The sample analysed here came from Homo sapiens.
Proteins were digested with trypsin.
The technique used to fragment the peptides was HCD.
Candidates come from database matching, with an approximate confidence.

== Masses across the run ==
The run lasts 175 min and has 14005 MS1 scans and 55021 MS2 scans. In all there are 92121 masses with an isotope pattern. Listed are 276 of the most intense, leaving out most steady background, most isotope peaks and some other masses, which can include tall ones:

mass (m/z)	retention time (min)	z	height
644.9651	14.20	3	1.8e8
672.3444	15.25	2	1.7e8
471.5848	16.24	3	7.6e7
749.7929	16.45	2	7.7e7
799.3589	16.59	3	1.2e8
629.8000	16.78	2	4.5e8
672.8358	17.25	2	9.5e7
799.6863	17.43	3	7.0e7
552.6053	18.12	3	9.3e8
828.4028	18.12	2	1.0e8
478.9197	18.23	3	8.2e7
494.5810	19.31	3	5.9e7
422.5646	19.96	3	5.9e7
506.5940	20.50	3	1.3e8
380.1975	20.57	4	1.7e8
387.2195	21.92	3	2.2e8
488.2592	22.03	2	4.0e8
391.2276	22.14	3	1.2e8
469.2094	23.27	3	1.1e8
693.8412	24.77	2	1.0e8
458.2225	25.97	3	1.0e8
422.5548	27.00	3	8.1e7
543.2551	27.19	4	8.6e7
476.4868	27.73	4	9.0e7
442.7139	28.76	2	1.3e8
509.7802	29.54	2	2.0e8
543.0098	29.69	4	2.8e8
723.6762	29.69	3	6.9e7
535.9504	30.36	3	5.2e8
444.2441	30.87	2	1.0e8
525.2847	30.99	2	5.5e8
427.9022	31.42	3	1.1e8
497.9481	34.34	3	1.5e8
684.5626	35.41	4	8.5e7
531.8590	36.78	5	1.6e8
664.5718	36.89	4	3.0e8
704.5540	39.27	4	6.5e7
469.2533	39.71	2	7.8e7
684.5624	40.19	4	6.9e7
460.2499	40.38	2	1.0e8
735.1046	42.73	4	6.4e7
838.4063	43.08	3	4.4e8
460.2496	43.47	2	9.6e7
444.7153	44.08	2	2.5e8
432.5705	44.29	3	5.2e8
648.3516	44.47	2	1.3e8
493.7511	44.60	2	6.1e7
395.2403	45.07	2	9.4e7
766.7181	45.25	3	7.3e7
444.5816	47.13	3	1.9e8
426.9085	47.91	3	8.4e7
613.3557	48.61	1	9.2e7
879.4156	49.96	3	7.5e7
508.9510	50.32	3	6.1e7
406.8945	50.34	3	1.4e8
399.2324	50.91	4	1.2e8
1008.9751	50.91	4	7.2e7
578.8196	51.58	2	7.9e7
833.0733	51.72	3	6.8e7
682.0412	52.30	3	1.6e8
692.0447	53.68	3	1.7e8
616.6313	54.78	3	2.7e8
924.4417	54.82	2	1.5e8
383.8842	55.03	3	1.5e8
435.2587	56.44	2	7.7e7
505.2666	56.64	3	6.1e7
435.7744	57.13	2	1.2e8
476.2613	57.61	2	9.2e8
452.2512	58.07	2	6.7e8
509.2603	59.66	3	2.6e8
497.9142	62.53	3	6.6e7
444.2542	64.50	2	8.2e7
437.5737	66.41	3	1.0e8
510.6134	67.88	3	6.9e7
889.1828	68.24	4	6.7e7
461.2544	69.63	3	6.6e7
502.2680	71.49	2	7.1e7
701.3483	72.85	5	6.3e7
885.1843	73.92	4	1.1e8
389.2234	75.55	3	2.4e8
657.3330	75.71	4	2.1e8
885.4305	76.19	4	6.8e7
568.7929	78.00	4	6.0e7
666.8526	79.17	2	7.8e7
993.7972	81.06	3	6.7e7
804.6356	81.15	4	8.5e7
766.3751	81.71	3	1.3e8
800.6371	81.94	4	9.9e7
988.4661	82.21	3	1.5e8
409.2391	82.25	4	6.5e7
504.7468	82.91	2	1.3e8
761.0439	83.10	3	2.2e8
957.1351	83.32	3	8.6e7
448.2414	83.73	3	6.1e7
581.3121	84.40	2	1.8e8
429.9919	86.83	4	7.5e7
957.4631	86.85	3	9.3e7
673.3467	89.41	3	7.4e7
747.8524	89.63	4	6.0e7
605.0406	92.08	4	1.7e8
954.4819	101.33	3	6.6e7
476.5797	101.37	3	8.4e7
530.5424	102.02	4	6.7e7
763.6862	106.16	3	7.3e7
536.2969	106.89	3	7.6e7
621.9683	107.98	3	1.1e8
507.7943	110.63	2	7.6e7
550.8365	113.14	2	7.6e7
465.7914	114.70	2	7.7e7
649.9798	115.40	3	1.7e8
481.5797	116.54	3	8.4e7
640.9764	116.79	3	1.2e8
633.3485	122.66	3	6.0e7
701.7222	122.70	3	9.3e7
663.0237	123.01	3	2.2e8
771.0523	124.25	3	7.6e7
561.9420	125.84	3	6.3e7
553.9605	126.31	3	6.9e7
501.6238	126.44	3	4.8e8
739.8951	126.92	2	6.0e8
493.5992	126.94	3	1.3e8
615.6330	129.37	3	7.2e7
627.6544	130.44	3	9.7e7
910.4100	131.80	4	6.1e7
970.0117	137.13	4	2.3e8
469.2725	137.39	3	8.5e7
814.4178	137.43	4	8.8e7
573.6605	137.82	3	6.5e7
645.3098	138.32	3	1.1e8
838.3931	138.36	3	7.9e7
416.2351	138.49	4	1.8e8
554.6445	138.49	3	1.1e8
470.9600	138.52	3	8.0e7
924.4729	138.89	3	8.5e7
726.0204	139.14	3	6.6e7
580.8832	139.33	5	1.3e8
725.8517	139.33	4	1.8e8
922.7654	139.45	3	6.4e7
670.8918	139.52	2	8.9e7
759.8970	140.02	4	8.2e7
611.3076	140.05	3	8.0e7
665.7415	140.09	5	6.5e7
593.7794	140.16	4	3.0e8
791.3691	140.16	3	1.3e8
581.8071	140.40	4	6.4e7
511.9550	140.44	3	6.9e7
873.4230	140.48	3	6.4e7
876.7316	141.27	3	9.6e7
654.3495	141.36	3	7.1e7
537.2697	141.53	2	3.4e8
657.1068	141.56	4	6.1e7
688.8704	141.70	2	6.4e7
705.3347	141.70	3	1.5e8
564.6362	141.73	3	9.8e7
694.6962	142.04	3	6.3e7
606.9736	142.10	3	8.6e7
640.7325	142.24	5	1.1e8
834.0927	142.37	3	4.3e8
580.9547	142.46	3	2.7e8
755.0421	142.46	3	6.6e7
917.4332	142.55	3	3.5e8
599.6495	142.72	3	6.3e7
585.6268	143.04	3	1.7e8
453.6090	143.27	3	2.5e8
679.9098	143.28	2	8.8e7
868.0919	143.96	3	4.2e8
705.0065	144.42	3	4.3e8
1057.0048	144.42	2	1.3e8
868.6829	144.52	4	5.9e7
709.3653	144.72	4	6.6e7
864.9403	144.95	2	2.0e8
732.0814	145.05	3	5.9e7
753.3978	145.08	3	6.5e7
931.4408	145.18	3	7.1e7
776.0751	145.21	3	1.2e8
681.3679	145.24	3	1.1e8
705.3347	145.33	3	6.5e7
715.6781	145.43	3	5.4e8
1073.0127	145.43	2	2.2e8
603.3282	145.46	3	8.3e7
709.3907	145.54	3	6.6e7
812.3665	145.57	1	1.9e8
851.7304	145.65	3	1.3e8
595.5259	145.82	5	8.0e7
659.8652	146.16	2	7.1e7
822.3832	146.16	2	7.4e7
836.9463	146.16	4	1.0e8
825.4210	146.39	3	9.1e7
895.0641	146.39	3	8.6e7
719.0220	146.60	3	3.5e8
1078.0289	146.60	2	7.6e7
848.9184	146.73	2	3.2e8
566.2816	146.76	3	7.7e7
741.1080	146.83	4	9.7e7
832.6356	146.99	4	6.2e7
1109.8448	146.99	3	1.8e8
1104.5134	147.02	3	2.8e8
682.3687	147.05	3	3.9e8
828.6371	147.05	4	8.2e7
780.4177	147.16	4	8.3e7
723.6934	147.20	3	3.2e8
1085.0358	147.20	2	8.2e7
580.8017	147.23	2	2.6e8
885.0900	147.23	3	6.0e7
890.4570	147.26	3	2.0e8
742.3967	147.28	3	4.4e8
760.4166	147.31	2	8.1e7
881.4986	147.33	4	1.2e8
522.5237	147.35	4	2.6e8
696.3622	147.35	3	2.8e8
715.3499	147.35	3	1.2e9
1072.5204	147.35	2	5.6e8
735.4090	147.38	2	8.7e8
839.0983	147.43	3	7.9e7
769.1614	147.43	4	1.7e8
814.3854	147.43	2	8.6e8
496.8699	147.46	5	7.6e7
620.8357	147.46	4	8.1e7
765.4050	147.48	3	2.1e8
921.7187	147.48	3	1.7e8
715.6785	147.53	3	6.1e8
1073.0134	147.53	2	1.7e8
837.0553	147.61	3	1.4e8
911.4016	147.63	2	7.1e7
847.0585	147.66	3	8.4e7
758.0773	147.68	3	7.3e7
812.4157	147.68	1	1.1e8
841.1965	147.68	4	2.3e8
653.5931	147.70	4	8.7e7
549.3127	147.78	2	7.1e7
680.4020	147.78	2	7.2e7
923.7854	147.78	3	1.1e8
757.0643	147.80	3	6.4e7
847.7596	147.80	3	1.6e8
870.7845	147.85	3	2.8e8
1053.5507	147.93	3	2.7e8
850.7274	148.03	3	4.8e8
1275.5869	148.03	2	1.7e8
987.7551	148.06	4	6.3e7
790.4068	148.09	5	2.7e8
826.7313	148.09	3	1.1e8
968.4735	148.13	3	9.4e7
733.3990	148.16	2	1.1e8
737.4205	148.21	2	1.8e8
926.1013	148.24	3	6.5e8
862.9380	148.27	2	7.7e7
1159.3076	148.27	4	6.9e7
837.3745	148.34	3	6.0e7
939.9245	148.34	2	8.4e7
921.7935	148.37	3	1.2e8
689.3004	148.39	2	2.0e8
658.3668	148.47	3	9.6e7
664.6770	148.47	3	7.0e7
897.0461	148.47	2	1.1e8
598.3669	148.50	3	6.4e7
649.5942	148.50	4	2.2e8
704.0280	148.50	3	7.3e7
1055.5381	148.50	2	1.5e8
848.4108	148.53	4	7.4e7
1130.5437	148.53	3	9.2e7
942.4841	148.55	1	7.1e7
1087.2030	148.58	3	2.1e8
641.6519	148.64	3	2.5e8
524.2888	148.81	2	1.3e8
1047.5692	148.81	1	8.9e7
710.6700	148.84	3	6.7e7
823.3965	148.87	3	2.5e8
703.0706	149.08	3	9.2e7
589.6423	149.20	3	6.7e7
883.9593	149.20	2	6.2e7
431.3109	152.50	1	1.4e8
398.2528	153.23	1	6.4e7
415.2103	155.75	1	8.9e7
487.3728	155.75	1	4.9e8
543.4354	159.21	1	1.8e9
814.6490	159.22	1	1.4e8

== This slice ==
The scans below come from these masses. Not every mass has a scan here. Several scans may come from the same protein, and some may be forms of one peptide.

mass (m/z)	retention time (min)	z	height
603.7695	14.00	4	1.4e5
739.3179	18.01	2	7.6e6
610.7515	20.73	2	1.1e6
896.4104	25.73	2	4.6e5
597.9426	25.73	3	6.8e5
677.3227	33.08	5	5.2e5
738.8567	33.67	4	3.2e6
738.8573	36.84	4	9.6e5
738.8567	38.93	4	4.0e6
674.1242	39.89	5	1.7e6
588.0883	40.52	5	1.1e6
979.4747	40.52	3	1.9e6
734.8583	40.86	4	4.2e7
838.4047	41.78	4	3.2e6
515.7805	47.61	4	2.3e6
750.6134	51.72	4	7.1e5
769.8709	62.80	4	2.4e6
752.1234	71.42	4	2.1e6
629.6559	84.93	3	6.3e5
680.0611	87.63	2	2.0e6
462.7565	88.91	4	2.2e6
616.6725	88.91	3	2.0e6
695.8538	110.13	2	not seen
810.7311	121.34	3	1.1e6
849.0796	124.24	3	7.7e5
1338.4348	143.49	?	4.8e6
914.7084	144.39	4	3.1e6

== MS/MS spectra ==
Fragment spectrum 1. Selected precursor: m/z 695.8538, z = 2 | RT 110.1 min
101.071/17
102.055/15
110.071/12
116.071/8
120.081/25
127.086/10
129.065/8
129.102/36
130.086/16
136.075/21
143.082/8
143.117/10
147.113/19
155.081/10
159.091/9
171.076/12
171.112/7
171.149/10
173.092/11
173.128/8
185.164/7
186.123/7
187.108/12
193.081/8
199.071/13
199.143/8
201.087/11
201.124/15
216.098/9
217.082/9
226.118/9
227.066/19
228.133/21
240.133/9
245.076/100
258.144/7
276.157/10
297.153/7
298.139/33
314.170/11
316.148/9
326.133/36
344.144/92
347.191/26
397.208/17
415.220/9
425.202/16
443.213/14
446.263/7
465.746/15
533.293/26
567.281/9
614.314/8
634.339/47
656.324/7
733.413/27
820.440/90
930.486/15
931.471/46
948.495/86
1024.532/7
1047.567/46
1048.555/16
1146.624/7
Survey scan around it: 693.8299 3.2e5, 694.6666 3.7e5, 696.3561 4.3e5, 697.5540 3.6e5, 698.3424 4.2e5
Best hit: EN(deam)VVQSVTSVAEK (95%)
Fragment ions:
245.076  b2
344.144  b3
820.440  y8
948.495  y9
634.339  y6
931.471  y9-NH3
1047.567  y10
326.133  b3-H2O
129.102  y1-H2O
733.413  y7
533.293  y5
347.191  y3
228.133  internal-VQ
227.066  b2-H2O
147.113  y1
101.071  immonium Q
425.202  b4-H2O
130.086  y1-NH3
465.746  y9-H2O 2+
201.124  internal-VT
930.486  y9-H2O
102.055  a1
443.213  b4
187.108  internal-SV
173.092  internal-AE-CO
201.087  internal-AE
314.170  internal-N(deam)VV
276.157  y2
143.117  internal-VA-CO
171.149  internal-VV-CO
415.220  a4
216.098  internal-QS
316.148  a3
217.082  a2
199.143  internal-VV
173.128  internal-VT-CO
171.112  internal-VA
446.263  y4
1146.624  y11
258.144  y2-H2O

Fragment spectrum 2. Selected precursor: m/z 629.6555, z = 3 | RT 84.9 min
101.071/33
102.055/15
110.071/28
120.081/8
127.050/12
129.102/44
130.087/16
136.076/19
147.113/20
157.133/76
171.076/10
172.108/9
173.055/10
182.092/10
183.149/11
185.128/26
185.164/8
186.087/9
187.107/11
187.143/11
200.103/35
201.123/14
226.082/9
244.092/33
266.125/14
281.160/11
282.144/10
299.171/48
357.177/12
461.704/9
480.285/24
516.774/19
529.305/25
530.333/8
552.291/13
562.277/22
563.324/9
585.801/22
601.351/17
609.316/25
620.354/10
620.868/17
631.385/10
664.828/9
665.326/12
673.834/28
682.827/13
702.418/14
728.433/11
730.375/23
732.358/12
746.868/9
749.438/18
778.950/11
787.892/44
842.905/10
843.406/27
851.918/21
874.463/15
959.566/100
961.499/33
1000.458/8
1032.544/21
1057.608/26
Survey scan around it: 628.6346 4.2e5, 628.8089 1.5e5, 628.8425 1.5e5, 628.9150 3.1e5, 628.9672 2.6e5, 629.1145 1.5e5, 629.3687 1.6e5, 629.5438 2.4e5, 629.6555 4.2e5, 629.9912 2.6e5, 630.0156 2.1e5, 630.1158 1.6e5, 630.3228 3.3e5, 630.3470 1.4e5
Best hit: ALQDLENAASGDATVRQK (99%)
Fragment ions:
157.133  a2
787.892  y15 2+
129.102  y1-H2O
101.071  immonium Q
961.499  y9
244.092  internal-GDA
673.834  y13 2+
843.406  y16-NH3 2+
185.128  b2
609.316  y12 2+
730.375  y14 2+
851.918  y16 2+
1032.544  y10
147.113  y1
516.774  y10 2+
130.087  y1-NH3
102.055  immonium E
874.463  y8
702.418  y6
552.291  y11 2+
357.177  internal-LQD
665.326  y13-NH3 2+
842.905  y16-H2O 2+
631.385  y5
664.828  y13-H2O 2+
530.333  y4

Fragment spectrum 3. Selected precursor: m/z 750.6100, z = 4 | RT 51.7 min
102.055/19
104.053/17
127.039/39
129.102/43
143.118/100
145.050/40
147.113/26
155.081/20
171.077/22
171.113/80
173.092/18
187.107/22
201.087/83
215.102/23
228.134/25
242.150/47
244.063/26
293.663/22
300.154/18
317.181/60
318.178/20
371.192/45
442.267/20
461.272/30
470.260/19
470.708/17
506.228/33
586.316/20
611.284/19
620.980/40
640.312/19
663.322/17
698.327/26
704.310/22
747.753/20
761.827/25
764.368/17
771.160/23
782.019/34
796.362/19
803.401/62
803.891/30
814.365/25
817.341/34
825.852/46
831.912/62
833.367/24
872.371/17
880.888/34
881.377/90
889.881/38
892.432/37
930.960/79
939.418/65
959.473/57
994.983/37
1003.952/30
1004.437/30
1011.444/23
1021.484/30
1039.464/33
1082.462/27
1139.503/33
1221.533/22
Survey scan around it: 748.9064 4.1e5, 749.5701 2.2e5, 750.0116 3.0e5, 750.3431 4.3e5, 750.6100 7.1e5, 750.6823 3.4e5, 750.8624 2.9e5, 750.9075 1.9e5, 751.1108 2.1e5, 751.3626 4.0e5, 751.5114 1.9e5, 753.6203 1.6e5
Best hit: GERGPP(ox)GESGAAGPTGPIGSRGPSGPP(ox)GPDGNK (30%)
Fragment ions:
930.960  y20 2+
831.912  y18 2+
803.401  y17 2+
959.473  y21 2+
129.102  y1-H2O
620.980  y20 3+
994.983  y22 2+
1139.503  b13
506.228  b11 2+
1021.484  b23-NH3 2+
147.113  y1
698.327  y15 2+
1011.444  b11
318.178  y3
796.362  b8
102.055  immonium E
470.708  b10 2+

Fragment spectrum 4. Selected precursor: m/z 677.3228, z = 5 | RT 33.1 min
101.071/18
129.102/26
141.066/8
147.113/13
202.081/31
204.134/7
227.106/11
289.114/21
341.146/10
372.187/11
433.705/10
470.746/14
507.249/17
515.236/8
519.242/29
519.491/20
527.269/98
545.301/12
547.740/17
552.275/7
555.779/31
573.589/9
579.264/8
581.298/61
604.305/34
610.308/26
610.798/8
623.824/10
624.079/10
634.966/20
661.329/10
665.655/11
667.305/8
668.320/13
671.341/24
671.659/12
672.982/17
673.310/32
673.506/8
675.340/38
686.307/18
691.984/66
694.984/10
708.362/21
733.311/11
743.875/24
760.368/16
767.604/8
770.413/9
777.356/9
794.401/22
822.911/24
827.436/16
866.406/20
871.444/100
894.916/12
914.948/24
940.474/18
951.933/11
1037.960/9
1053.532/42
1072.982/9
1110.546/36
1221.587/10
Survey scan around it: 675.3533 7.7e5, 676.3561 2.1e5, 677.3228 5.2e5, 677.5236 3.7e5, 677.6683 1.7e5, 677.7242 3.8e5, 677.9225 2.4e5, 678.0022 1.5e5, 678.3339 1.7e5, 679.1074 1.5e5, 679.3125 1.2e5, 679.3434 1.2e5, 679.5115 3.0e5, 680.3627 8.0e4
Best hit: none found

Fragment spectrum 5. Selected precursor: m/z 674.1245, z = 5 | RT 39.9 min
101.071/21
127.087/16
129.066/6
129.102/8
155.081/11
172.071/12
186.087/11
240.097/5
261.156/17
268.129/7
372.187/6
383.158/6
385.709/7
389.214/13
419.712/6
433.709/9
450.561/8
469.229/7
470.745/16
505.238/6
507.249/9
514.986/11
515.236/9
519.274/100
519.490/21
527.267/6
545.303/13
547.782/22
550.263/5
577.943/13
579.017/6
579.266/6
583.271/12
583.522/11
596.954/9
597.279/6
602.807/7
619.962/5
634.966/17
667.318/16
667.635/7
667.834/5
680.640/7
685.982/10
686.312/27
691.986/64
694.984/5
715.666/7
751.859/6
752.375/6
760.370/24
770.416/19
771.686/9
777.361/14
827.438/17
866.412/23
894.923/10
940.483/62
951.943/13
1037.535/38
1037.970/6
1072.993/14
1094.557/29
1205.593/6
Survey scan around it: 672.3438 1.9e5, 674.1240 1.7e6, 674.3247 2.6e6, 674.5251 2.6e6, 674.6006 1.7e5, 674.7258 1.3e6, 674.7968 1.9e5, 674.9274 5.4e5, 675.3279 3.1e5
Best hit: no reliable match

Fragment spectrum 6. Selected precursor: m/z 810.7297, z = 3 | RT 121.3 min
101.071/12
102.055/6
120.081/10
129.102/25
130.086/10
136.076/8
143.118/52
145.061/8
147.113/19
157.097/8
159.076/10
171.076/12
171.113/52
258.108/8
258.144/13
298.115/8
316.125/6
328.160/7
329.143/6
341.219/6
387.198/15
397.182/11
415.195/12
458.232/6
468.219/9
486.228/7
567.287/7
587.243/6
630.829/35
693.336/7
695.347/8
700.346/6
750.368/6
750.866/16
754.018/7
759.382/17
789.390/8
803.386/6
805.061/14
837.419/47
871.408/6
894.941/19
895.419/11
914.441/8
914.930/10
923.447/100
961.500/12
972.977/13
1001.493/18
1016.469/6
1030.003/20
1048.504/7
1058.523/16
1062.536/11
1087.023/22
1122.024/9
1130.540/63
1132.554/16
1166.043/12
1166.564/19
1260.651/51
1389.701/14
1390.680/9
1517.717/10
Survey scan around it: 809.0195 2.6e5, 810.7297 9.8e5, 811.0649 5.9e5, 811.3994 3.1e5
Best hit: VASGGGGVGDGVQEPTTGNWRGMLK (99%)
Fragment ions:
923.447  y17 2+
1130.540  y23 2+
143.118  a2
171.113  b2
1260.651  y11
837.419  y15 2+
630.829  y11 2+
129.102  y1-H2O
1087.023  y22 2+
1030.003  y20 2+
147.113  y1
894.941  y16 2+
1001.493  y19 2+
759.382  y13 2+
1058.523  y21 2+
750.866  y13-NH3 2+
1389.701  y12
805.061  prec-NH3 3+
258.144  b3
972.977  y18 2+
961.500  y8
1166.043  y24 2+
101.071  immonium Q
1062.536  y9
895.419  b12-H2O
914.930  y17-NH3 2+
130.086  y1-NH3
159.076  internal-AS
468.219  b7-H2O
1122.024  y23-NH3 2+
145.061  internal-SG
695.347  y12 2+
258.108  internal-QE
914.441  y17-H2O 2+
157.097  internal-GV
486.228  b7
567.287  b8-H2O
329.143  internal-GVGD
102.055  immonium E
458.232  a7
750.368  y13-H2O 2+

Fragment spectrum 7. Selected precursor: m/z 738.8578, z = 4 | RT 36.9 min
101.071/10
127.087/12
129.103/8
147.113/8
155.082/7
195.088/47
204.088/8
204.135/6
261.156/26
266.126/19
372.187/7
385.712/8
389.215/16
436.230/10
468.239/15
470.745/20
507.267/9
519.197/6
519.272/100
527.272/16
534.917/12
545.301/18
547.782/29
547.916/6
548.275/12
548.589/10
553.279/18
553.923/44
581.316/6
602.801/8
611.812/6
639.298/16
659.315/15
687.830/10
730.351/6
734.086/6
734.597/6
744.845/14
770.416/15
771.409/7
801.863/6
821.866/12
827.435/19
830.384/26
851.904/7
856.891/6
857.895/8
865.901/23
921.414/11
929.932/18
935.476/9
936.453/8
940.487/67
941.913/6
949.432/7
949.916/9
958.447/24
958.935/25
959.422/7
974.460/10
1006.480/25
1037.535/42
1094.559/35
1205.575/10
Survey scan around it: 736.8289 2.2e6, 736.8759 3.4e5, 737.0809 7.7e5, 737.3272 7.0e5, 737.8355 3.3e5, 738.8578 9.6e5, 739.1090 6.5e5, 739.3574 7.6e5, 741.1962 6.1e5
Best hit: not identified

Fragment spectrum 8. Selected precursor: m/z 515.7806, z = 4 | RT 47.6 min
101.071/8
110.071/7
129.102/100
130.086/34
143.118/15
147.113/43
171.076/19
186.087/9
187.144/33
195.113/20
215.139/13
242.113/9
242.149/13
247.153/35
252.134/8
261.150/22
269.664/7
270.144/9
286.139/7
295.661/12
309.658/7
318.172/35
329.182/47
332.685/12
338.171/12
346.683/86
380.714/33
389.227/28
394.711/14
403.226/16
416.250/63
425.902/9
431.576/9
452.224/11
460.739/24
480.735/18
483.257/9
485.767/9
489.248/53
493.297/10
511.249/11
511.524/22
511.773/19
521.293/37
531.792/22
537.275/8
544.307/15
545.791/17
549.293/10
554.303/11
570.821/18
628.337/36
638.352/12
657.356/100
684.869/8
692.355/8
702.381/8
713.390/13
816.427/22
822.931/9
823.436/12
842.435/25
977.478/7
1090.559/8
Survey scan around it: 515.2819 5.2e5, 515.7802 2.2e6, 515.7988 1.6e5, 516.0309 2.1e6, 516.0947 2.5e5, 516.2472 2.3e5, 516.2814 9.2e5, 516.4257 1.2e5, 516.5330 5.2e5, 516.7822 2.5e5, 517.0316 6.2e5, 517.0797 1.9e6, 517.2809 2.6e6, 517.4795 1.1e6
Best hit: GIRGHNGLDGLKGQP(ox)GAP(ox)GVK (75%)
Fragment ions:
657.356  y7
129.102  y1-H2O
346.683  b7 2+
416.250  y4
489.248  b10 2+
329.182  y7 2+
147.113  y1
521.293  b5
628.337  y13 2+
318.172  b6 2+
130.086  y1-NH3
842.435  y9
460.739  b9 2+
511.524  prec-NH3 4+
261.150  b5 2+
511.773  prec-NH3 4+ isotope
171.076  internal-P(ox)G
570.821  y12 2+
480.735  b10-NH3 2+
545.791  b11 2+
403.226  b8 2+
143.118  a2
544.307  y6
394.711  b8-NH3 2+
713.390  y15 2+
638.352  b13 2+
338.171  b7-NH3 2+
823.436  b17 2+ isotope
452.224  b9-NH3 2+
511.249  internal-P(ox)GAP(ox)GV
493.297  a5
270.144  internal-P(ox)GV
822.931  b17 2+
485.767  y10 2+
242.113  internal-QP(ox)
425.902  b13 3+
186.087  internal-GQ
101.071  immonium Q
702.381  b14 2+
684.869  y14 2+
692.355  b7
537.275  b11-NH3 2+
286.139  internal-GLD
309.658  b6-NH3 2+
110.071  immonium H

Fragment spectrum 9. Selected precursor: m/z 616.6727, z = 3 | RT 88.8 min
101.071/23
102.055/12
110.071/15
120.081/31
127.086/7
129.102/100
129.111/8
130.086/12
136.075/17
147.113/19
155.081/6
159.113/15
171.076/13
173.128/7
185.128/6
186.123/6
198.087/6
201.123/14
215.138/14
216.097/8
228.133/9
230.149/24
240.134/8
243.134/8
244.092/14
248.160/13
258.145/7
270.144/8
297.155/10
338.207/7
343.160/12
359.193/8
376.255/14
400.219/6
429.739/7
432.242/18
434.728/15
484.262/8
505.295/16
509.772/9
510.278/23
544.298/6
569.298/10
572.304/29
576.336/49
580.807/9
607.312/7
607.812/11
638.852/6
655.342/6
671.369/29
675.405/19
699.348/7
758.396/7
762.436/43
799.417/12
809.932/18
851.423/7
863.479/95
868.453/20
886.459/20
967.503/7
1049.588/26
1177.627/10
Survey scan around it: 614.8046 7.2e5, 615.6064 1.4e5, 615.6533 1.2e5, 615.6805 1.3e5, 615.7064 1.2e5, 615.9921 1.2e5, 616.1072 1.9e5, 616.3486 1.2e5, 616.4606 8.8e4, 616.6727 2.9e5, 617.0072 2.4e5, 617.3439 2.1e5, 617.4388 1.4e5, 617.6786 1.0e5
Best hit: TKENVVQSVTSVAEKTK (99%)
Fragment ions:
129.102  y1-H2O
863.479  y8
576.336  y5
762.436  y7
572.304  b5
671.369  b6
1049.588  y10
230.149  b2
101.071  immonium Q
868.453  b8-H2O
886.459  b8
675.405  y6
147.113  y1
432.242  y8 2+
809.932  y15 2+
505.295  y4
434.728  b8-H2O 2+
376.255  y3
201.123  internal-VT
244.092  internal-EN
248.160  y2
343.160  internal-ENV
102.055  immonium E
799.417  b7
130.086  y1-NH3
1177.627  y11
580.807  y11-NH3 2+
228.133  internal-VQ
359.193  b3
216.097  internal-QS
484.262  b9-H2O 2+
240.134  internal-KE-H2O
967.503  b9-H2O
338.207  y6 2+
258.145  internal-KE
173.128  internal-VT-CO
198.087  internal-QS-H2O
638.852  y12 2+
400.219  b7 2+

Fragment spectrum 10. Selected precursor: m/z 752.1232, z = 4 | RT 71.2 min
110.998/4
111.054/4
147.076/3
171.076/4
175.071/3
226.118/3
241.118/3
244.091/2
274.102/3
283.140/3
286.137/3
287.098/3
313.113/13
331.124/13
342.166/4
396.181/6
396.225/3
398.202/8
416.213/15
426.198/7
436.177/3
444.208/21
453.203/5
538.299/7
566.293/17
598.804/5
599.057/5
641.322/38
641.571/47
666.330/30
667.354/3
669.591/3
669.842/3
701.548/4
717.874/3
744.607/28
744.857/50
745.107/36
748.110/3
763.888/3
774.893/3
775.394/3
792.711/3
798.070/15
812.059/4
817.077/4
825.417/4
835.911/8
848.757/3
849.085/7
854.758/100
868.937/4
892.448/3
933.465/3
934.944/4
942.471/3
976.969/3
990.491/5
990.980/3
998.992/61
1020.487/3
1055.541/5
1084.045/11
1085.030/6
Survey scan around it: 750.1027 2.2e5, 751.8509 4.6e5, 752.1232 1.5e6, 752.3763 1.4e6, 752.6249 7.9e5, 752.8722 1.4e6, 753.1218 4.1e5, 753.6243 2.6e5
Best hit: GDTGLP(ox)GPQGIP(ox)GGVGSP(ox)GRDGSP(ox)GQRGLP(ox)GK (35%)
Fragment ions:
854.758  y27 3+
998.992  y21 2+
666.330  y21 3+
444.208  b5
566.293  internal-P(ox)GPQGI
798.070  y25 3+
416.213  a5
313.113  b4-H2O
331.124  b4
1084.045  y23 2+
835.911  y17 2+
426.198  b5-H2O
1055.541  y22 2+
817.077  y26 3+
171.076  internal-P(ox)G
669.842  y13-H2O 2+
283.140  internal-GPQ
226.118  internal-PQ
763.888  y15 2+
892.448  y28 3+
396.225  internal-PQGI
274.102  b3
933.465  y20-H2O 2+
942.471  y20 2+

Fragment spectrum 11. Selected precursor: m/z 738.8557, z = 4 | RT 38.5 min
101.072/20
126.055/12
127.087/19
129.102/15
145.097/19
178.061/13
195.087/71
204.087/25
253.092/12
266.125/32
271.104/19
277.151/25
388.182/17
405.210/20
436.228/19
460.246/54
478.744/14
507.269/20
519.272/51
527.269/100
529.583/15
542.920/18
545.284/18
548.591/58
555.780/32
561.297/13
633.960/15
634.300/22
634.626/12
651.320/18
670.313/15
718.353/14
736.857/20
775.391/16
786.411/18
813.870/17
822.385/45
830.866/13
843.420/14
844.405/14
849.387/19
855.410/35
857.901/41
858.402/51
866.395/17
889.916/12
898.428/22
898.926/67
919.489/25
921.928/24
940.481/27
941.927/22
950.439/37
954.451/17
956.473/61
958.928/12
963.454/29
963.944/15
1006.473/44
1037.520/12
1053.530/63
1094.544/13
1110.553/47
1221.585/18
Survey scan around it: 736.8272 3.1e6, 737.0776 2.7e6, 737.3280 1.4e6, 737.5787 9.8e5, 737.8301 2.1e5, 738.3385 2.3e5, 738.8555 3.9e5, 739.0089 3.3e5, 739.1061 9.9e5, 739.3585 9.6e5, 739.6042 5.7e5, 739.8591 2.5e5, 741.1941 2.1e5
Best hit: none found

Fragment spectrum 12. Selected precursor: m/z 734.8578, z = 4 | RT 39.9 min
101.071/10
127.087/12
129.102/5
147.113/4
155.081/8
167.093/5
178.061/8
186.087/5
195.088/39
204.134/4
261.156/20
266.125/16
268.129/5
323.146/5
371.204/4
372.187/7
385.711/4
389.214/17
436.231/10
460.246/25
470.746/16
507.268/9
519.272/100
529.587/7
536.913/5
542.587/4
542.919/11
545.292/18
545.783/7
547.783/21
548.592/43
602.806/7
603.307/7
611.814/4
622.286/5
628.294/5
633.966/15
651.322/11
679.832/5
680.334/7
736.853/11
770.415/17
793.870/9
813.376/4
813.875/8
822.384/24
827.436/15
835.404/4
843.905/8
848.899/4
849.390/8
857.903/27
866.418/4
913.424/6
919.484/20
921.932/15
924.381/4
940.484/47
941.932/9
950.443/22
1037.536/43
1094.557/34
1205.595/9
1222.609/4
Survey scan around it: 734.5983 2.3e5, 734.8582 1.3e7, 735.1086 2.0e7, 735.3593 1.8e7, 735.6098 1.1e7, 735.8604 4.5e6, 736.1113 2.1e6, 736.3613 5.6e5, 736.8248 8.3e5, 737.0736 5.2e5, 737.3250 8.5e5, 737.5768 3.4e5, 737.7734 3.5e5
Best hit: GHAGLAGARGAP(ox)GPDGNNGAQGPP(ox)GPQGVQGGK (65%)
Fragment ions:
519.272  y11 2+
940.484  y10
548.592  b19 3+
1037.536  y11
195.088  b2
1094.557  y12
857.903  b20 2+
460.246  b11 2+
822.384  b19 2+
950.443  b22 2+
547.783  y12 2+
261.156  y3
919.484  b11
770.415  y8
389.214  y4
266.125  b3
470.746  y10 2+
827.436  y9
921.932  b21 2+
633.966  b22 3+
127.087  internal-GP-CO
651.322  b15 2+
736.853  b17 2+
436.231  b5
101.071  immonium Q
507.268  b6
941.932  b22-NH3 2+
793.870  b18 2+
1205.595  y13-NH3
155.081  internal-GP
813.875  b19-NH3 2+
849.390  b20-NH3 2+
372.187  y4-NH3
529.587  b18 3+
680.334  b16 2+ isotope
913.424  b21-NH3 2+
167.093  a2
129.102  y1-H2O
323.146  b4
679.832  b16 2+
186.087  internal-QG
268.129  internal-P(ox)GP
204.134  y2
147.113  y1
848.899  b20-H2O 2+
611.814  y13 2+
1222.609  y13
813.376  b19-H2O 2+
371.204  y4-H2O
385.711  y8 2+

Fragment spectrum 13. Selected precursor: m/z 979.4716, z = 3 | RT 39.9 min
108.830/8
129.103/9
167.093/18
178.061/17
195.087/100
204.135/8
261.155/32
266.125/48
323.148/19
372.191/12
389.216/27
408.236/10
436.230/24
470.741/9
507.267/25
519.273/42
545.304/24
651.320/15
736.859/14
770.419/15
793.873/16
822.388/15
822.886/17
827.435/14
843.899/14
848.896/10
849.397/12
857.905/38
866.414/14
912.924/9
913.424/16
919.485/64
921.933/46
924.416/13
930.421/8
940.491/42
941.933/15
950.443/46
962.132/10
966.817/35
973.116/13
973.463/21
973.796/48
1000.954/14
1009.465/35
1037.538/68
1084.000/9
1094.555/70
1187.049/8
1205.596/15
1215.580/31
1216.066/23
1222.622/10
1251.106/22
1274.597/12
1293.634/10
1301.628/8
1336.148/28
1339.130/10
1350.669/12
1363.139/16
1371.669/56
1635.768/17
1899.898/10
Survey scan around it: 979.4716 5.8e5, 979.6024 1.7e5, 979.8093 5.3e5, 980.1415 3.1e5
Best hit: GHAGLAGARGAP(ox)GPDGNNGAQGPP(ox)GPQGVQGGK (65%)
Fragment ions:
195.087  b2
1094.555  y12
1037.538  y11
919.485  b11
1371.669  y31 2+
266.125  b3
973.796  prec-NH3 3+
921.933  b21 2+
950.443  b22 2+
940.491  y10
519.273  y11 2+
857.905  b20 2+
1009.465  y22 2+
261.155  y3
1215.580  y27 2+
1336.148  y30 2+
389.216  y4
507.267  b6
545.304  y6
436.230  b5
1216.066  b28-H2O 2+
1251.106  y28 2+
973.463  prec-H2O 3+
323.148  b4
167.093  a2
822.886  b19 2+ isotope
1635.768  y18
793.873  b18 2+
913.424  b21-NH3 2+
1363.139  y31-NH3 2+
770.419  y8
1205.596  y13-NH3
941.933  b22-NH3 2+
822.388  b19 2+
651.320  b15 2+
827.435  y9
1000.954  y22-NH3 2+
736.859  b17 2+
1350.669  y15
1274.597  b29 2+
849.397  b20-NH3 2+
372.191  y4-NH3
408.236  a5
848.896  b20-H2O 2+
1222.622  y13
1899.898  b22
1293.634  y14
470.741  y10 2+
1084.000  b25 2+
129.103  y1-H2O
912.924  b21-H2O 2+
204.135  y2
1301.628  b15
1187.049  y26 2+

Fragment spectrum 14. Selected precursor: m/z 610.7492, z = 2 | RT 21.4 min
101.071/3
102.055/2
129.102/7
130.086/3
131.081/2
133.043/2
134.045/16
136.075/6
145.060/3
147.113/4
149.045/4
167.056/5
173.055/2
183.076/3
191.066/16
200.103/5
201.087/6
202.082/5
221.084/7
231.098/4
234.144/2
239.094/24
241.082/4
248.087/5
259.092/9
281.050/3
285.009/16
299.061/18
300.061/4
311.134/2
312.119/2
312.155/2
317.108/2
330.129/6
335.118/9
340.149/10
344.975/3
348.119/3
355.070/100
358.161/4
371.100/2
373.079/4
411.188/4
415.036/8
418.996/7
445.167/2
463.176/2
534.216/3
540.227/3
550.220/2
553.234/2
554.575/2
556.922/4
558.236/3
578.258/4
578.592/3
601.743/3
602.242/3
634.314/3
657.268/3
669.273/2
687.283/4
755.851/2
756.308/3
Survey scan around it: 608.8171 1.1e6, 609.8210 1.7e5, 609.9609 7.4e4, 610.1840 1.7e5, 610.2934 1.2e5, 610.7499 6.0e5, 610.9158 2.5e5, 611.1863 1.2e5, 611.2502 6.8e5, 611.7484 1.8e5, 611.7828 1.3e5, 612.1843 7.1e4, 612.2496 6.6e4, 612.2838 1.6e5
Best hit: EEVAEEAQSGGD (99%)
Fragment ions:
191.066  y2
134.045  y1
340.149  b3-H2O
259.092  b2
335.118  y4
330.129  internal-AEE
248.087  y3
202.082  internal-SGG
411.188  b4-H2O
687.283  b6
358.161  b3
241.082  b2-H2O
231.098  a2
540.227  b5-H2O
101.071  immonium Q
558.236  b5
602.242  prec-NH3 2+
601.743  prec-H2O 2+
534.216  y6
463.176  y5
173.055  y2-H2O
669.273  b6-H2O
445.167  y5-H2O
102.055  a1
312.119  internal-AEE-H2O
317.108  y4-H2O

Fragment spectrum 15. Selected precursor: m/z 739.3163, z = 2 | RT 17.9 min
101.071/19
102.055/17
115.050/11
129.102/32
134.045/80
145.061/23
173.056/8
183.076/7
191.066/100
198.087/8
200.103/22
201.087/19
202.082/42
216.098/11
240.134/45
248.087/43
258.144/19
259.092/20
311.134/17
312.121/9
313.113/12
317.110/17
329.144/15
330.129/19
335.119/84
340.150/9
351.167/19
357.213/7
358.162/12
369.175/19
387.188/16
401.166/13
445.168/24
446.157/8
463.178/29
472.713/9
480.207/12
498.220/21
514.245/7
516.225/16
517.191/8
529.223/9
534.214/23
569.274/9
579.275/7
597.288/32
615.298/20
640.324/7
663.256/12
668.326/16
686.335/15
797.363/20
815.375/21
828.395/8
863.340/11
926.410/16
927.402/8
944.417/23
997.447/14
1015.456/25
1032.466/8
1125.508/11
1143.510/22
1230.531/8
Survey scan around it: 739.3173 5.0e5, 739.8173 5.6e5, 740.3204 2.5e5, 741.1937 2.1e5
Relative to scan 14, the neutral mass is about 257.13 Da heavier. The peaks in common include that scan's y1, y2, y3, y4, y5 and y6. Moved by the same mass: scan 14's b2 to 516.225 (b4 here), b3 to 615.298 (b5 here), b5 to 815.375 (b7 here), b6 to 944.417 (b8 here).
Best hit: EKEEVAEEAQSGGD (99%)
Fragment ions:
191.066  y2
335.119  y4
134.045  y1
240.134  b2-H2O
248.087  y3
202.082  internal-SGG
597.288  b5-H2O
463.178  y5
1015.456  b9
445.168  y5-H2O
944.417  b8
145.061  internal-SG
534.214  y6
1143.510  b10
200.103  internal-AQ
498.220  b4-H2O
815.375  b7
797.363  b7-H2O
259.092  internal-EE
615.298  b5
330.129  internal-AEE
258.144  b2
101.071  immonium Q
369.175  b3-H2O
201.087  internal-AE
102.055  a1
317.110  y4-H2O
311.134  internal-EAQ-H2O
668.326  b6-H2O
926.410  b8-H2O
516.225  b4
387.188  b3
686.335  b6
329.144  internal-EAQ
997.447  b9-H2O
401.166  internal-AEEA
358.162  internal-EEV
663.256  y7
1125.508  b10-H2O
863.340  y9
115.050  internal-GG
216.098  internal-QS
340.150  internal-EEV-H2O
472.713  b8 2+
198.087  internal-QS-H2O
173.056  y2-H2O
517.191  y6-NH3
183.076  internal-AE-H2O

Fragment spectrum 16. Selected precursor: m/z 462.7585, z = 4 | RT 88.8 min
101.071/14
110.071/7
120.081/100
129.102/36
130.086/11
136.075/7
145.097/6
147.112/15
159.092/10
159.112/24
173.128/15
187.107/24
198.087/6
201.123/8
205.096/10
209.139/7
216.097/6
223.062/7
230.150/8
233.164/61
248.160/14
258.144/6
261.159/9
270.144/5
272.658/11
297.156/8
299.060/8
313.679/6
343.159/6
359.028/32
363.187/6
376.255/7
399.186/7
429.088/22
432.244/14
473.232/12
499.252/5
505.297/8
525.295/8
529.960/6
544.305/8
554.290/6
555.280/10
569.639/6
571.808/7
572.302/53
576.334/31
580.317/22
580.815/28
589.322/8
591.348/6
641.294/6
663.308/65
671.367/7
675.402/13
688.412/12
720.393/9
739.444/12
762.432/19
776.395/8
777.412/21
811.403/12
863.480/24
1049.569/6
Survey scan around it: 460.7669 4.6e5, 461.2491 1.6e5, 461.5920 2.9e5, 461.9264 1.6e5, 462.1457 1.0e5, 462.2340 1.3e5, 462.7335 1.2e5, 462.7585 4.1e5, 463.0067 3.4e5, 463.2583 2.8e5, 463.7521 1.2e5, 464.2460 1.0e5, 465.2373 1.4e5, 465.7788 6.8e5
The same neutral mass as scan 9, in a different charge state and at about the same time. The peaks in common include that scan's y2, y3, y4, y5, y6, y7, y8 and y8 2+.
Best hit: TKENVVQSVTSVAEKTK (99%)
Fragment ions:
572.302  b5
129.102  y1-H2O
576.334  y5
580.815  y11-NH3 2+
863.480  y8
580.317  y11-H2O 2+
762.432  y7
147.112  y1
432.244  y8 2+
248.160  y2
101.071  immonium Q
675.402  y6
473.232  b4
130.086  y1-NH3
555.280  b5-NH3
505.297  y4
230.150  b2
544.305  a5
589.322  y11 2+
525.295  y10 2+
671.367  b6
376.255  y3
554.290  b5-H2O
258.144  internal-SVA
343.159  internal-ENV

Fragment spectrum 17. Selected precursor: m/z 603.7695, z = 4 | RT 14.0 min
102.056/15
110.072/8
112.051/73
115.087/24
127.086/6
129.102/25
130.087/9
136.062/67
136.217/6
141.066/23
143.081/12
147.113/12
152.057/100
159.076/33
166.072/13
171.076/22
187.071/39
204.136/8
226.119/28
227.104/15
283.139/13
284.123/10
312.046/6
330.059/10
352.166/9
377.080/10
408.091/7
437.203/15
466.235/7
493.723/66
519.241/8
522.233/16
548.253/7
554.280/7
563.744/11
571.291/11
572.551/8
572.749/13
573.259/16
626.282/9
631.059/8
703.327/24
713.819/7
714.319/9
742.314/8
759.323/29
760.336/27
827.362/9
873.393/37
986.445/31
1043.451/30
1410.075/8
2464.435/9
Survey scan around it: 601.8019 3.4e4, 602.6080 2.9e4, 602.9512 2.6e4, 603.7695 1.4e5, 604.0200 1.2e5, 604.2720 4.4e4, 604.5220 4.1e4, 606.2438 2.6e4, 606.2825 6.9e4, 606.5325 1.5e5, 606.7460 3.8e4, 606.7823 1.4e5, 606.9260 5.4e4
Best hit: GESGNKGEP(ox)GSAGPQGP(ox)P(ox)GPSGEEGK (35%)
Fragment ions:
493.723  y10 2+
187.071  b2
873.393  y9
159.076  a2
986.445  y10
1043.451  y11
759.323  b8
226.119  internal-PQ
760.336  y8
129.102  y1-H2O
703.327  y7
171.076  internal-P(ox)G
573.259  b6
522.233  y11 2+
102.056  immonium E
227.104  internal-P(ox)P(ox)
437.203  y9 2+
572.749  b13 2+
283.139  internal-GPQ
143.081  internal-P(ox)G-CO
147.113  y1
563.744  b13-H2O 2+
284.123  internal-GP(ox)P(ox)
827.362  y18 2+
352.166  y7 2+
130.087  y1-NH3
626.282  y13-NH3 2+
714.319  b16 2+ isotope
519.241  y5
742.314  b8-NH3
204.136  y2
713.819  b16 2+

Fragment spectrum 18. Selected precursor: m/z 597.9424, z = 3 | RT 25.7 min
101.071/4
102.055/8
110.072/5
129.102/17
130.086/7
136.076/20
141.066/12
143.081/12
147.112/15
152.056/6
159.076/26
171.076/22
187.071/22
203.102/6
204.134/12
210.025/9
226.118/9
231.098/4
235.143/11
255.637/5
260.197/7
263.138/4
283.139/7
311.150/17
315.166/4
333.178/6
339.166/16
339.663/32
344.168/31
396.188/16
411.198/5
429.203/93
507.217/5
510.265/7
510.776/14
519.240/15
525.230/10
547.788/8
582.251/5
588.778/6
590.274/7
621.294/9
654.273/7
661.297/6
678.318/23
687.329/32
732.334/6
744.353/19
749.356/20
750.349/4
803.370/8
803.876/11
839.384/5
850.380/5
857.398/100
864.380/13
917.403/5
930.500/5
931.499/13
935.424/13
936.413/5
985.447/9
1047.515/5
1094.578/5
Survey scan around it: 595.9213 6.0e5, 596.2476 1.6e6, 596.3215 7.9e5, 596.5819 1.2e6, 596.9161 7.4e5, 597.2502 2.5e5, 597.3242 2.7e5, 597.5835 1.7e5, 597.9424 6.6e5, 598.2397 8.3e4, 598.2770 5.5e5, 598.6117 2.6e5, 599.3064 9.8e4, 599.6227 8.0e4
Best hit: GEPGSAGPQGPPGPSGEEGK (90%)
Fragment ions:
857.398  y9
429.203  y9 2+
159.076  a2
187.071  b2
129.102  y1-H2O
396.188  internal-PGPSG
339.166  internal-PGPS
519.240  y5
147.112  y1
935.424  b11
204.134  y2
803.876  y18 2+ isotope
525.230  internal-PGPSGE
226.118  internal-AGP
102.055  immonium E
803.370  y18 2+
130.086  y1-NH3
283.139  internal-GPQ
333.178  y3
839.384  y9-H2O
917.403  b11-H2O
101.071  immonium Q
315.166  y3-H2O

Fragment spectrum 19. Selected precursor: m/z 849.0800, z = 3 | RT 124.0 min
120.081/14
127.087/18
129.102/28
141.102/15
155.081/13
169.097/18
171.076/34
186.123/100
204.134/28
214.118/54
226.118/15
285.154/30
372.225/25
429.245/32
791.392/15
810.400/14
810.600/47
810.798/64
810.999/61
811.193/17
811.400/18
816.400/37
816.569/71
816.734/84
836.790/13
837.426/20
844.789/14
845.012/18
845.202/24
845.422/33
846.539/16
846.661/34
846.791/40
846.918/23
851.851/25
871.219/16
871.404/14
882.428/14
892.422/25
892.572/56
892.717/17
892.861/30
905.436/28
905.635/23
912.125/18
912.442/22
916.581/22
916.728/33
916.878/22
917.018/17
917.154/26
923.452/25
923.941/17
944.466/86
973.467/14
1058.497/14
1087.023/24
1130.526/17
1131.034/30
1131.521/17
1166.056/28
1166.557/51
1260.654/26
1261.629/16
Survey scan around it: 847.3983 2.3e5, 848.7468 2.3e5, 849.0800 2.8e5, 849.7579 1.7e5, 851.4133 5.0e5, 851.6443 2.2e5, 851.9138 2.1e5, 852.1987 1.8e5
Best hit: NVASGGGGVGDGVQEPTTGNWRGMLK picked at isotope +1 (90%)
Fragment ions:
186.123  a2
944.466  y8-NH3
214.118  b2
1166.557  y24 2+ isotope
285.154  b3
1131.034  y23 2+ isotope
129.102  y1-H2O
1166.056  y24 2+
1260.654  y11
923.452  y17 2+
1087.023  y22 2+
837.426  y15 2+
1130.526  y23 2+
871.404  b11
1058.497  y21 2+

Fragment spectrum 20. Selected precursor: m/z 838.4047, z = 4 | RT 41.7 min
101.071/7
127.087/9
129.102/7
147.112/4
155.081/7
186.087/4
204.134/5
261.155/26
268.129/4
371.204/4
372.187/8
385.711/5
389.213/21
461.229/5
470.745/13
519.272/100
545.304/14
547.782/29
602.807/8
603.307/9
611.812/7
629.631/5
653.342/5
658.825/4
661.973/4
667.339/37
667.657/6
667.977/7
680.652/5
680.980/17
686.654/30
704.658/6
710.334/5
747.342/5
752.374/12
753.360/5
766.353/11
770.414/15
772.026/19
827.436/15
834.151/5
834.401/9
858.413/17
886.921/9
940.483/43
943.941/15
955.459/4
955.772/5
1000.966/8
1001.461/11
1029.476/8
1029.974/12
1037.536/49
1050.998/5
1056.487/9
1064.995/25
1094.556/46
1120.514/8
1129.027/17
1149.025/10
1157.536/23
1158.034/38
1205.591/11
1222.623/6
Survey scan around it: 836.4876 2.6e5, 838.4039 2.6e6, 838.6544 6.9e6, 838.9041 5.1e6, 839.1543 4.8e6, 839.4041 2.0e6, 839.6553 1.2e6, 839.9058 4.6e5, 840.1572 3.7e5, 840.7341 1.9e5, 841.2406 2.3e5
Best hit: NGDKGHAGLAGARGAP(ox)GPDGNNGAQGPP(ox)GPQGVQGGK (70%)
Fragment ions:
519.272  y11 2+
1037.536  y11
1094.556  y12
940.483  y10
1158.034  b26 2+ isotope
667.339  b15 2+
686.654  b23 3+
547.782  y12 2+
261.155  y3
1064.995  b24 2+
1157.536  b26 2+
389.213  y4
772.026  b26 3+
858.413  b19 2+
1129.027  b25 2+
827.436  y9
770.414  y8
943.941  b21 2+
545.304  y6
470.745  y10 2+
752.374  b17 2+
1029.974  b23 2+ isotope
1001.461  b22 2+ isotope
1149.025  b26-NH3 2+
127.087  internal-GP-CO
1056.487  b24-NH3 2+
603.307  b13 2+
834.401  y28 3+
886.921  b20 2+
1029.476  b23 2+
1120.514  b25-NH3 2+
1000.966  b22 2+
372.187  y4-NH3
155.081  internal-GP
101.071  immonium Q
611.812  y13 2+
129.102  y1-H2O
1222.623  y13
710.334  b24 3+
834.151  prec-NH3 4+
385.711  y8 2+
204.134  y2
629.631  b21 3+
461.229  b10 2+
147.112  y1
658.825  b15-NH3 2+
268.129  internal-P(ox)GP
186.087  internal-QG
371.204  y4-H2O

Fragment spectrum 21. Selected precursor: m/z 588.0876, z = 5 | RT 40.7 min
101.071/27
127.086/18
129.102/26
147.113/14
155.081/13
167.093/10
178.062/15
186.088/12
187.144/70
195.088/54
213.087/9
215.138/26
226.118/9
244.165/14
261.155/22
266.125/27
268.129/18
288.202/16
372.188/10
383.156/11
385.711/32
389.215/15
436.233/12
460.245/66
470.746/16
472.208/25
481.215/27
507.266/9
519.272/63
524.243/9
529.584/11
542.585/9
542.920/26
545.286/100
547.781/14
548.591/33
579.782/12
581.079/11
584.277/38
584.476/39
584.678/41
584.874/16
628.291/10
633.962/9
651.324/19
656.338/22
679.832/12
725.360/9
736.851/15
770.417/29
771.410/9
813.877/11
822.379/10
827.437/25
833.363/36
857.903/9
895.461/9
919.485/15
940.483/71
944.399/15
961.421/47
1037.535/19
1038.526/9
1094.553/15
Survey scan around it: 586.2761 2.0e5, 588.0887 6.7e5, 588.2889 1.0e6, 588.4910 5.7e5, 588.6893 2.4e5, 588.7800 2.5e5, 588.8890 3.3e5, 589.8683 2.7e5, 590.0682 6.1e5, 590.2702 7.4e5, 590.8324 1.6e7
Best hit: GHAGLAGARGAP(ox)GPDGNNGAQGPP(ox)GPQGVQGGK (70%)
Fragment ions:
545.286  b13 2+
940.483  y10
460.245  b11 2+
519.272  y11 2+
195.088  b2
584.678  prec-NH3 5+
548.591  b19 3+
385.711  y8 2+
770.417  y8
101.071  immonium Q
266.125  b3
129.102  y1-H2O
827.437  y9
656.338  y7-NH3
261.155  y3
1037.535  y11
651.324  b15 2+
268.129  internal-P(ox)GP
127.086  internal-GP-CO
584.874  prec-NH3 5+ isotope
470.746  y10 2+
736.851  b17 2+
389.215  y4
919.485  b11
1094.553  y12
547.781  y12 2+
147.113  y1
155.081  internal-GP
679.832  b16 2+
436.233  b5
186.088  internal-QG
383.156  internal-P(ox)GPD
529.584  b18 3+
813.877  b19-NH3 2+
822.379  b19 2+
372.188  y4-NH3
167.093  a2
213.087  internal-PD
633.962  b22 3+
857.903  b20 2+
226.118  internal-PQ
507.266  b6

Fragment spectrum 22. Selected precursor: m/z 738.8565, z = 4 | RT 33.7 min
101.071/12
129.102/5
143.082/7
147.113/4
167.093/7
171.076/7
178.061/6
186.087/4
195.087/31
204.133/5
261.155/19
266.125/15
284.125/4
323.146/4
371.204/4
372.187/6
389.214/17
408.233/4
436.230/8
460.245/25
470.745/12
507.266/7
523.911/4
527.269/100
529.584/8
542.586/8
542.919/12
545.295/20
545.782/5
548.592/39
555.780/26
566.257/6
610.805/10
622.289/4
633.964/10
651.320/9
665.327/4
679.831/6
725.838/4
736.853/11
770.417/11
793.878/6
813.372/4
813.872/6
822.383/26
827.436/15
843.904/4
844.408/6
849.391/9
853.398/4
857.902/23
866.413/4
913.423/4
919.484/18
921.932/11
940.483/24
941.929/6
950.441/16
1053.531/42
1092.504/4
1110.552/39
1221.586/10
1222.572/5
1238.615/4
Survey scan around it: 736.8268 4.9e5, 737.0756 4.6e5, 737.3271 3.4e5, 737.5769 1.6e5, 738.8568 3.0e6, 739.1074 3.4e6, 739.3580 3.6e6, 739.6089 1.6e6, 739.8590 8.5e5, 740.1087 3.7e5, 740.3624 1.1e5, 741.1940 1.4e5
Best hit: GHAGLAGARGAP(ox)GPDGNNGAQGP(ox)P(ox)GPQGVQGGK (65%)
Fragment ions:
527.269  y11 2+
1053.531  y11
548.592  b19 3+
1110.552  y12
195.087  b2
555.780  y12 2+
822.383  b19 2+
460.245  b11 2+
940.483  y10
857.902  b20 2+
261.155  y3
919.484  b11
389.214  y4
950.441  b22 2+
266.125  b3
827.436  y9
470.745  y10 2+
101.071  immonium Q
921.932  b21 2+
770.417  y8
736.853  b17 2+
1221.586  y13-NH3
633.964  b22 3+
849.391  b20-NH3 2+
651.320  b15 2+
436.230  b5
529.584  b18 3+
171.076  internal-P(ox)G
167.093  a2
507.266  b6
143.082  internal-P(ox)G-CO
372.187  y4-NH3
793.878  b18 2+
679.831  b16 2+
941.929  b22-NH3 2+
813.872  b19-NH3 2+
566.257  internal-P(ox)P(ox)GPQG
204.133  y2
129.102  y1-H2O
284.125  internal-GP(ox)P(ox)
408.233  a5
1238.615  y13
147.113  y1
186.087  internal-QG
813.372  b19-H2O 2+
371.204  y4-H2O
323.146  b4
913.423  b21-NH3 2+

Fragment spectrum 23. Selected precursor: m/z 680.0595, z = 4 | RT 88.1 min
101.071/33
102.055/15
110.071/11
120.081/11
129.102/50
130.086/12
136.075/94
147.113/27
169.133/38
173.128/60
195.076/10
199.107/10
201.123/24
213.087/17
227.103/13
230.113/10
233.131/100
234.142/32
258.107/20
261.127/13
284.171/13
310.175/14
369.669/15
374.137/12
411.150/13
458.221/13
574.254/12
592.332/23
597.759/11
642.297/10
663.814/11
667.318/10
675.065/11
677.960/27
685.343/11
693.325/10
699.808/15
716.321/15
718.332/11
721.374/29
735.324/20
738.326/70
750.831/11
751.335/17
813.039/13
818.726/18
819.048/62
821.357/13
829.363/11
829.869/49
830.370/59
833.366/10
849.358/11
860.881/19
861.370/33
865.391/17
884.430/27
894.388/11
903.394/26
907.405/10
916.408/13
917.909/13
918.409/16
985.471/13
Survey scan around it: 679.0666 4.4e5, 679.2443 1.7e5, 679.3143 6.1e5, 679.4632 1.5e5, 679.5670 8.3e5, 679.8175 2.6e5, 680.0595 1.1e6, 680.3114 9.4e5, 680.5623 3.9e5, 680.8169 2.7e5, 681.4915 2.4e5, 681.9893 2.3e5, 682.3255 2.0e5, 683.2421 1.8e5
Best hit: QESTVGGGTTRHC(cam)FYGLQPDSEYK (90%)
Fragment ions:
136.075  immonium Y
738.326  y6
129.102  y1-H2O
101.071  a1
861.370  b16-NH3 2+
147.113  y1
258.107  b2
860.881  b16-H2O 2+
751.335  b14-NH3 2+
918.409  b10
369.669  y6 2+
102.055  immonium E
716.321  b8
310.175  y2
917.909  b17-NH3 2+
130.086  y1-NH3
750.831  b14-H2O 2+
110.071  immonium H
120.081  immonium F
849.358  y7-NH3
230.113  a2

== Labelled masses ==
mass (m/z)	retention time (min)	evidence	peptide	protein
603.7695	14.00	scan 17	GESGNKGEP(ox)GSAGPQGP(ox)P(ox)GPSGEEGK (only a guess)	COL1A2, if the peptide is right
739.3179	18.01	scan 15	EKEEVAEEAQSGGD	SNCG
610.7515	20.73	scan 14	EEVAEEAQSGGD	SNCG
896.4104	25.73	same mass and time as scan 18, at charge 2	GEPGSAGPQGPPGPSGEEGK	COL1A2
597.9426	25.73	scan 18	GEPGSAGPQGPPGPSGEEGK	COL1A2
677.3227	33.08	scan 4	unknown	-
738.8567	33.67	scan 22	GHAGLAGARGAP(ox)GPDGNNGAQGP(ox)P(ox)GPQGVQGGK (uncertain)	COL1A2, if the peptide is right
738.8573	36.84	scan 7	unknown	-
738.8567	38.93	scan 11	unknown	-
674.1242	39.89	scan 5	unknown	-
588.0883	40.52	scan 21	GHAGLAGARGAP(ox)GPDGNNGAQGPP(ox)GPQGVQGGK (uncertain)	COL1A2, if the peptide is right
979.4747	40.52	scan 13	GHAGLAGARGAP(ox)GPDGNNGAQGPP(ox)GPQGVQGGK (uncertain)	COL1A2, if the peptide is right
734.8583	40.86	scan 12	GHAGLAGARGAP(ox)GPDGNNGAQGPP(ox)GPQGVQGGK (uncertain)	COL1A2, if the peptide is right
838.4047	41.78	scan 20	NGDKGHAGLAGARGAP(ox)GPDGNNGAQGPP(ox)GPQGVQGGK (uncertain)	COL1A2, if the peptide is right
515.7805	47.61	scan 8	GIRGHNGLDGLKGQP(ox)GAP(ox)GVK (uncertain)	COL1A2, if the peptide is right
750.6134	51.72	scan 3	GERGPP(ox)GESGAAGPTGPIGSRGPSGPP(ox)GPDGNK (only a guess)	COL1A2, if the peptide is right
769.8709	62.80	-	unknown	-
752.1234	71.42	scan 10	GDTGLP(ox)GPQGIP(ox)GGVGSP(ox)GRDGSP(ox)GQRGLP(ox)GK (only a guess)	COL14A1, if the peptide is right
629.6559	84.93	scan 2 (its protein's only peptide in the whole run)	ALQDLENAASGDATVRQK	RPRD1B (rests on one peptide)
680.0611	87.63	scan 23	QESTVGGGTTRHC(cam)FYGLQPDSEYK	COL14A1
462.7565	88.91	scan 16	TKENVVQSVTSVAEKTK	SNCG
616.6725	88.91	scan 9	TKENVVQSVTSVAEKTK	SNCG
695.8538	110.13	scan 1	EN(deam)VVQSVTSVAEK	SNCG
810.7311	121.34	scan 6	VASGGGGVGDGVQEPTTGNWRGMLK	DNM1L
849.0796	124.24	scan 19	NVASGGGGVGDGVQEPTTGNWRGMLK picked at isotope +1	DNM1L
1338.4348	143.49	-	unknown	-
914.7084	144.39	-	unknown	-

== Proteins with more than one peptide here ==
- Scans 1, 9, 14, 15 and 16: 4 peptides of Gamma-synuclein (SNCG, O76070). These scans cover residues 44-60 and 114-127 of its 127 residues.
- Scans 6 and 19: 2 peptides of Dynamin-1-like protein (DNM1L, O00429). These scans cover residues 569-594 of its 736 residues.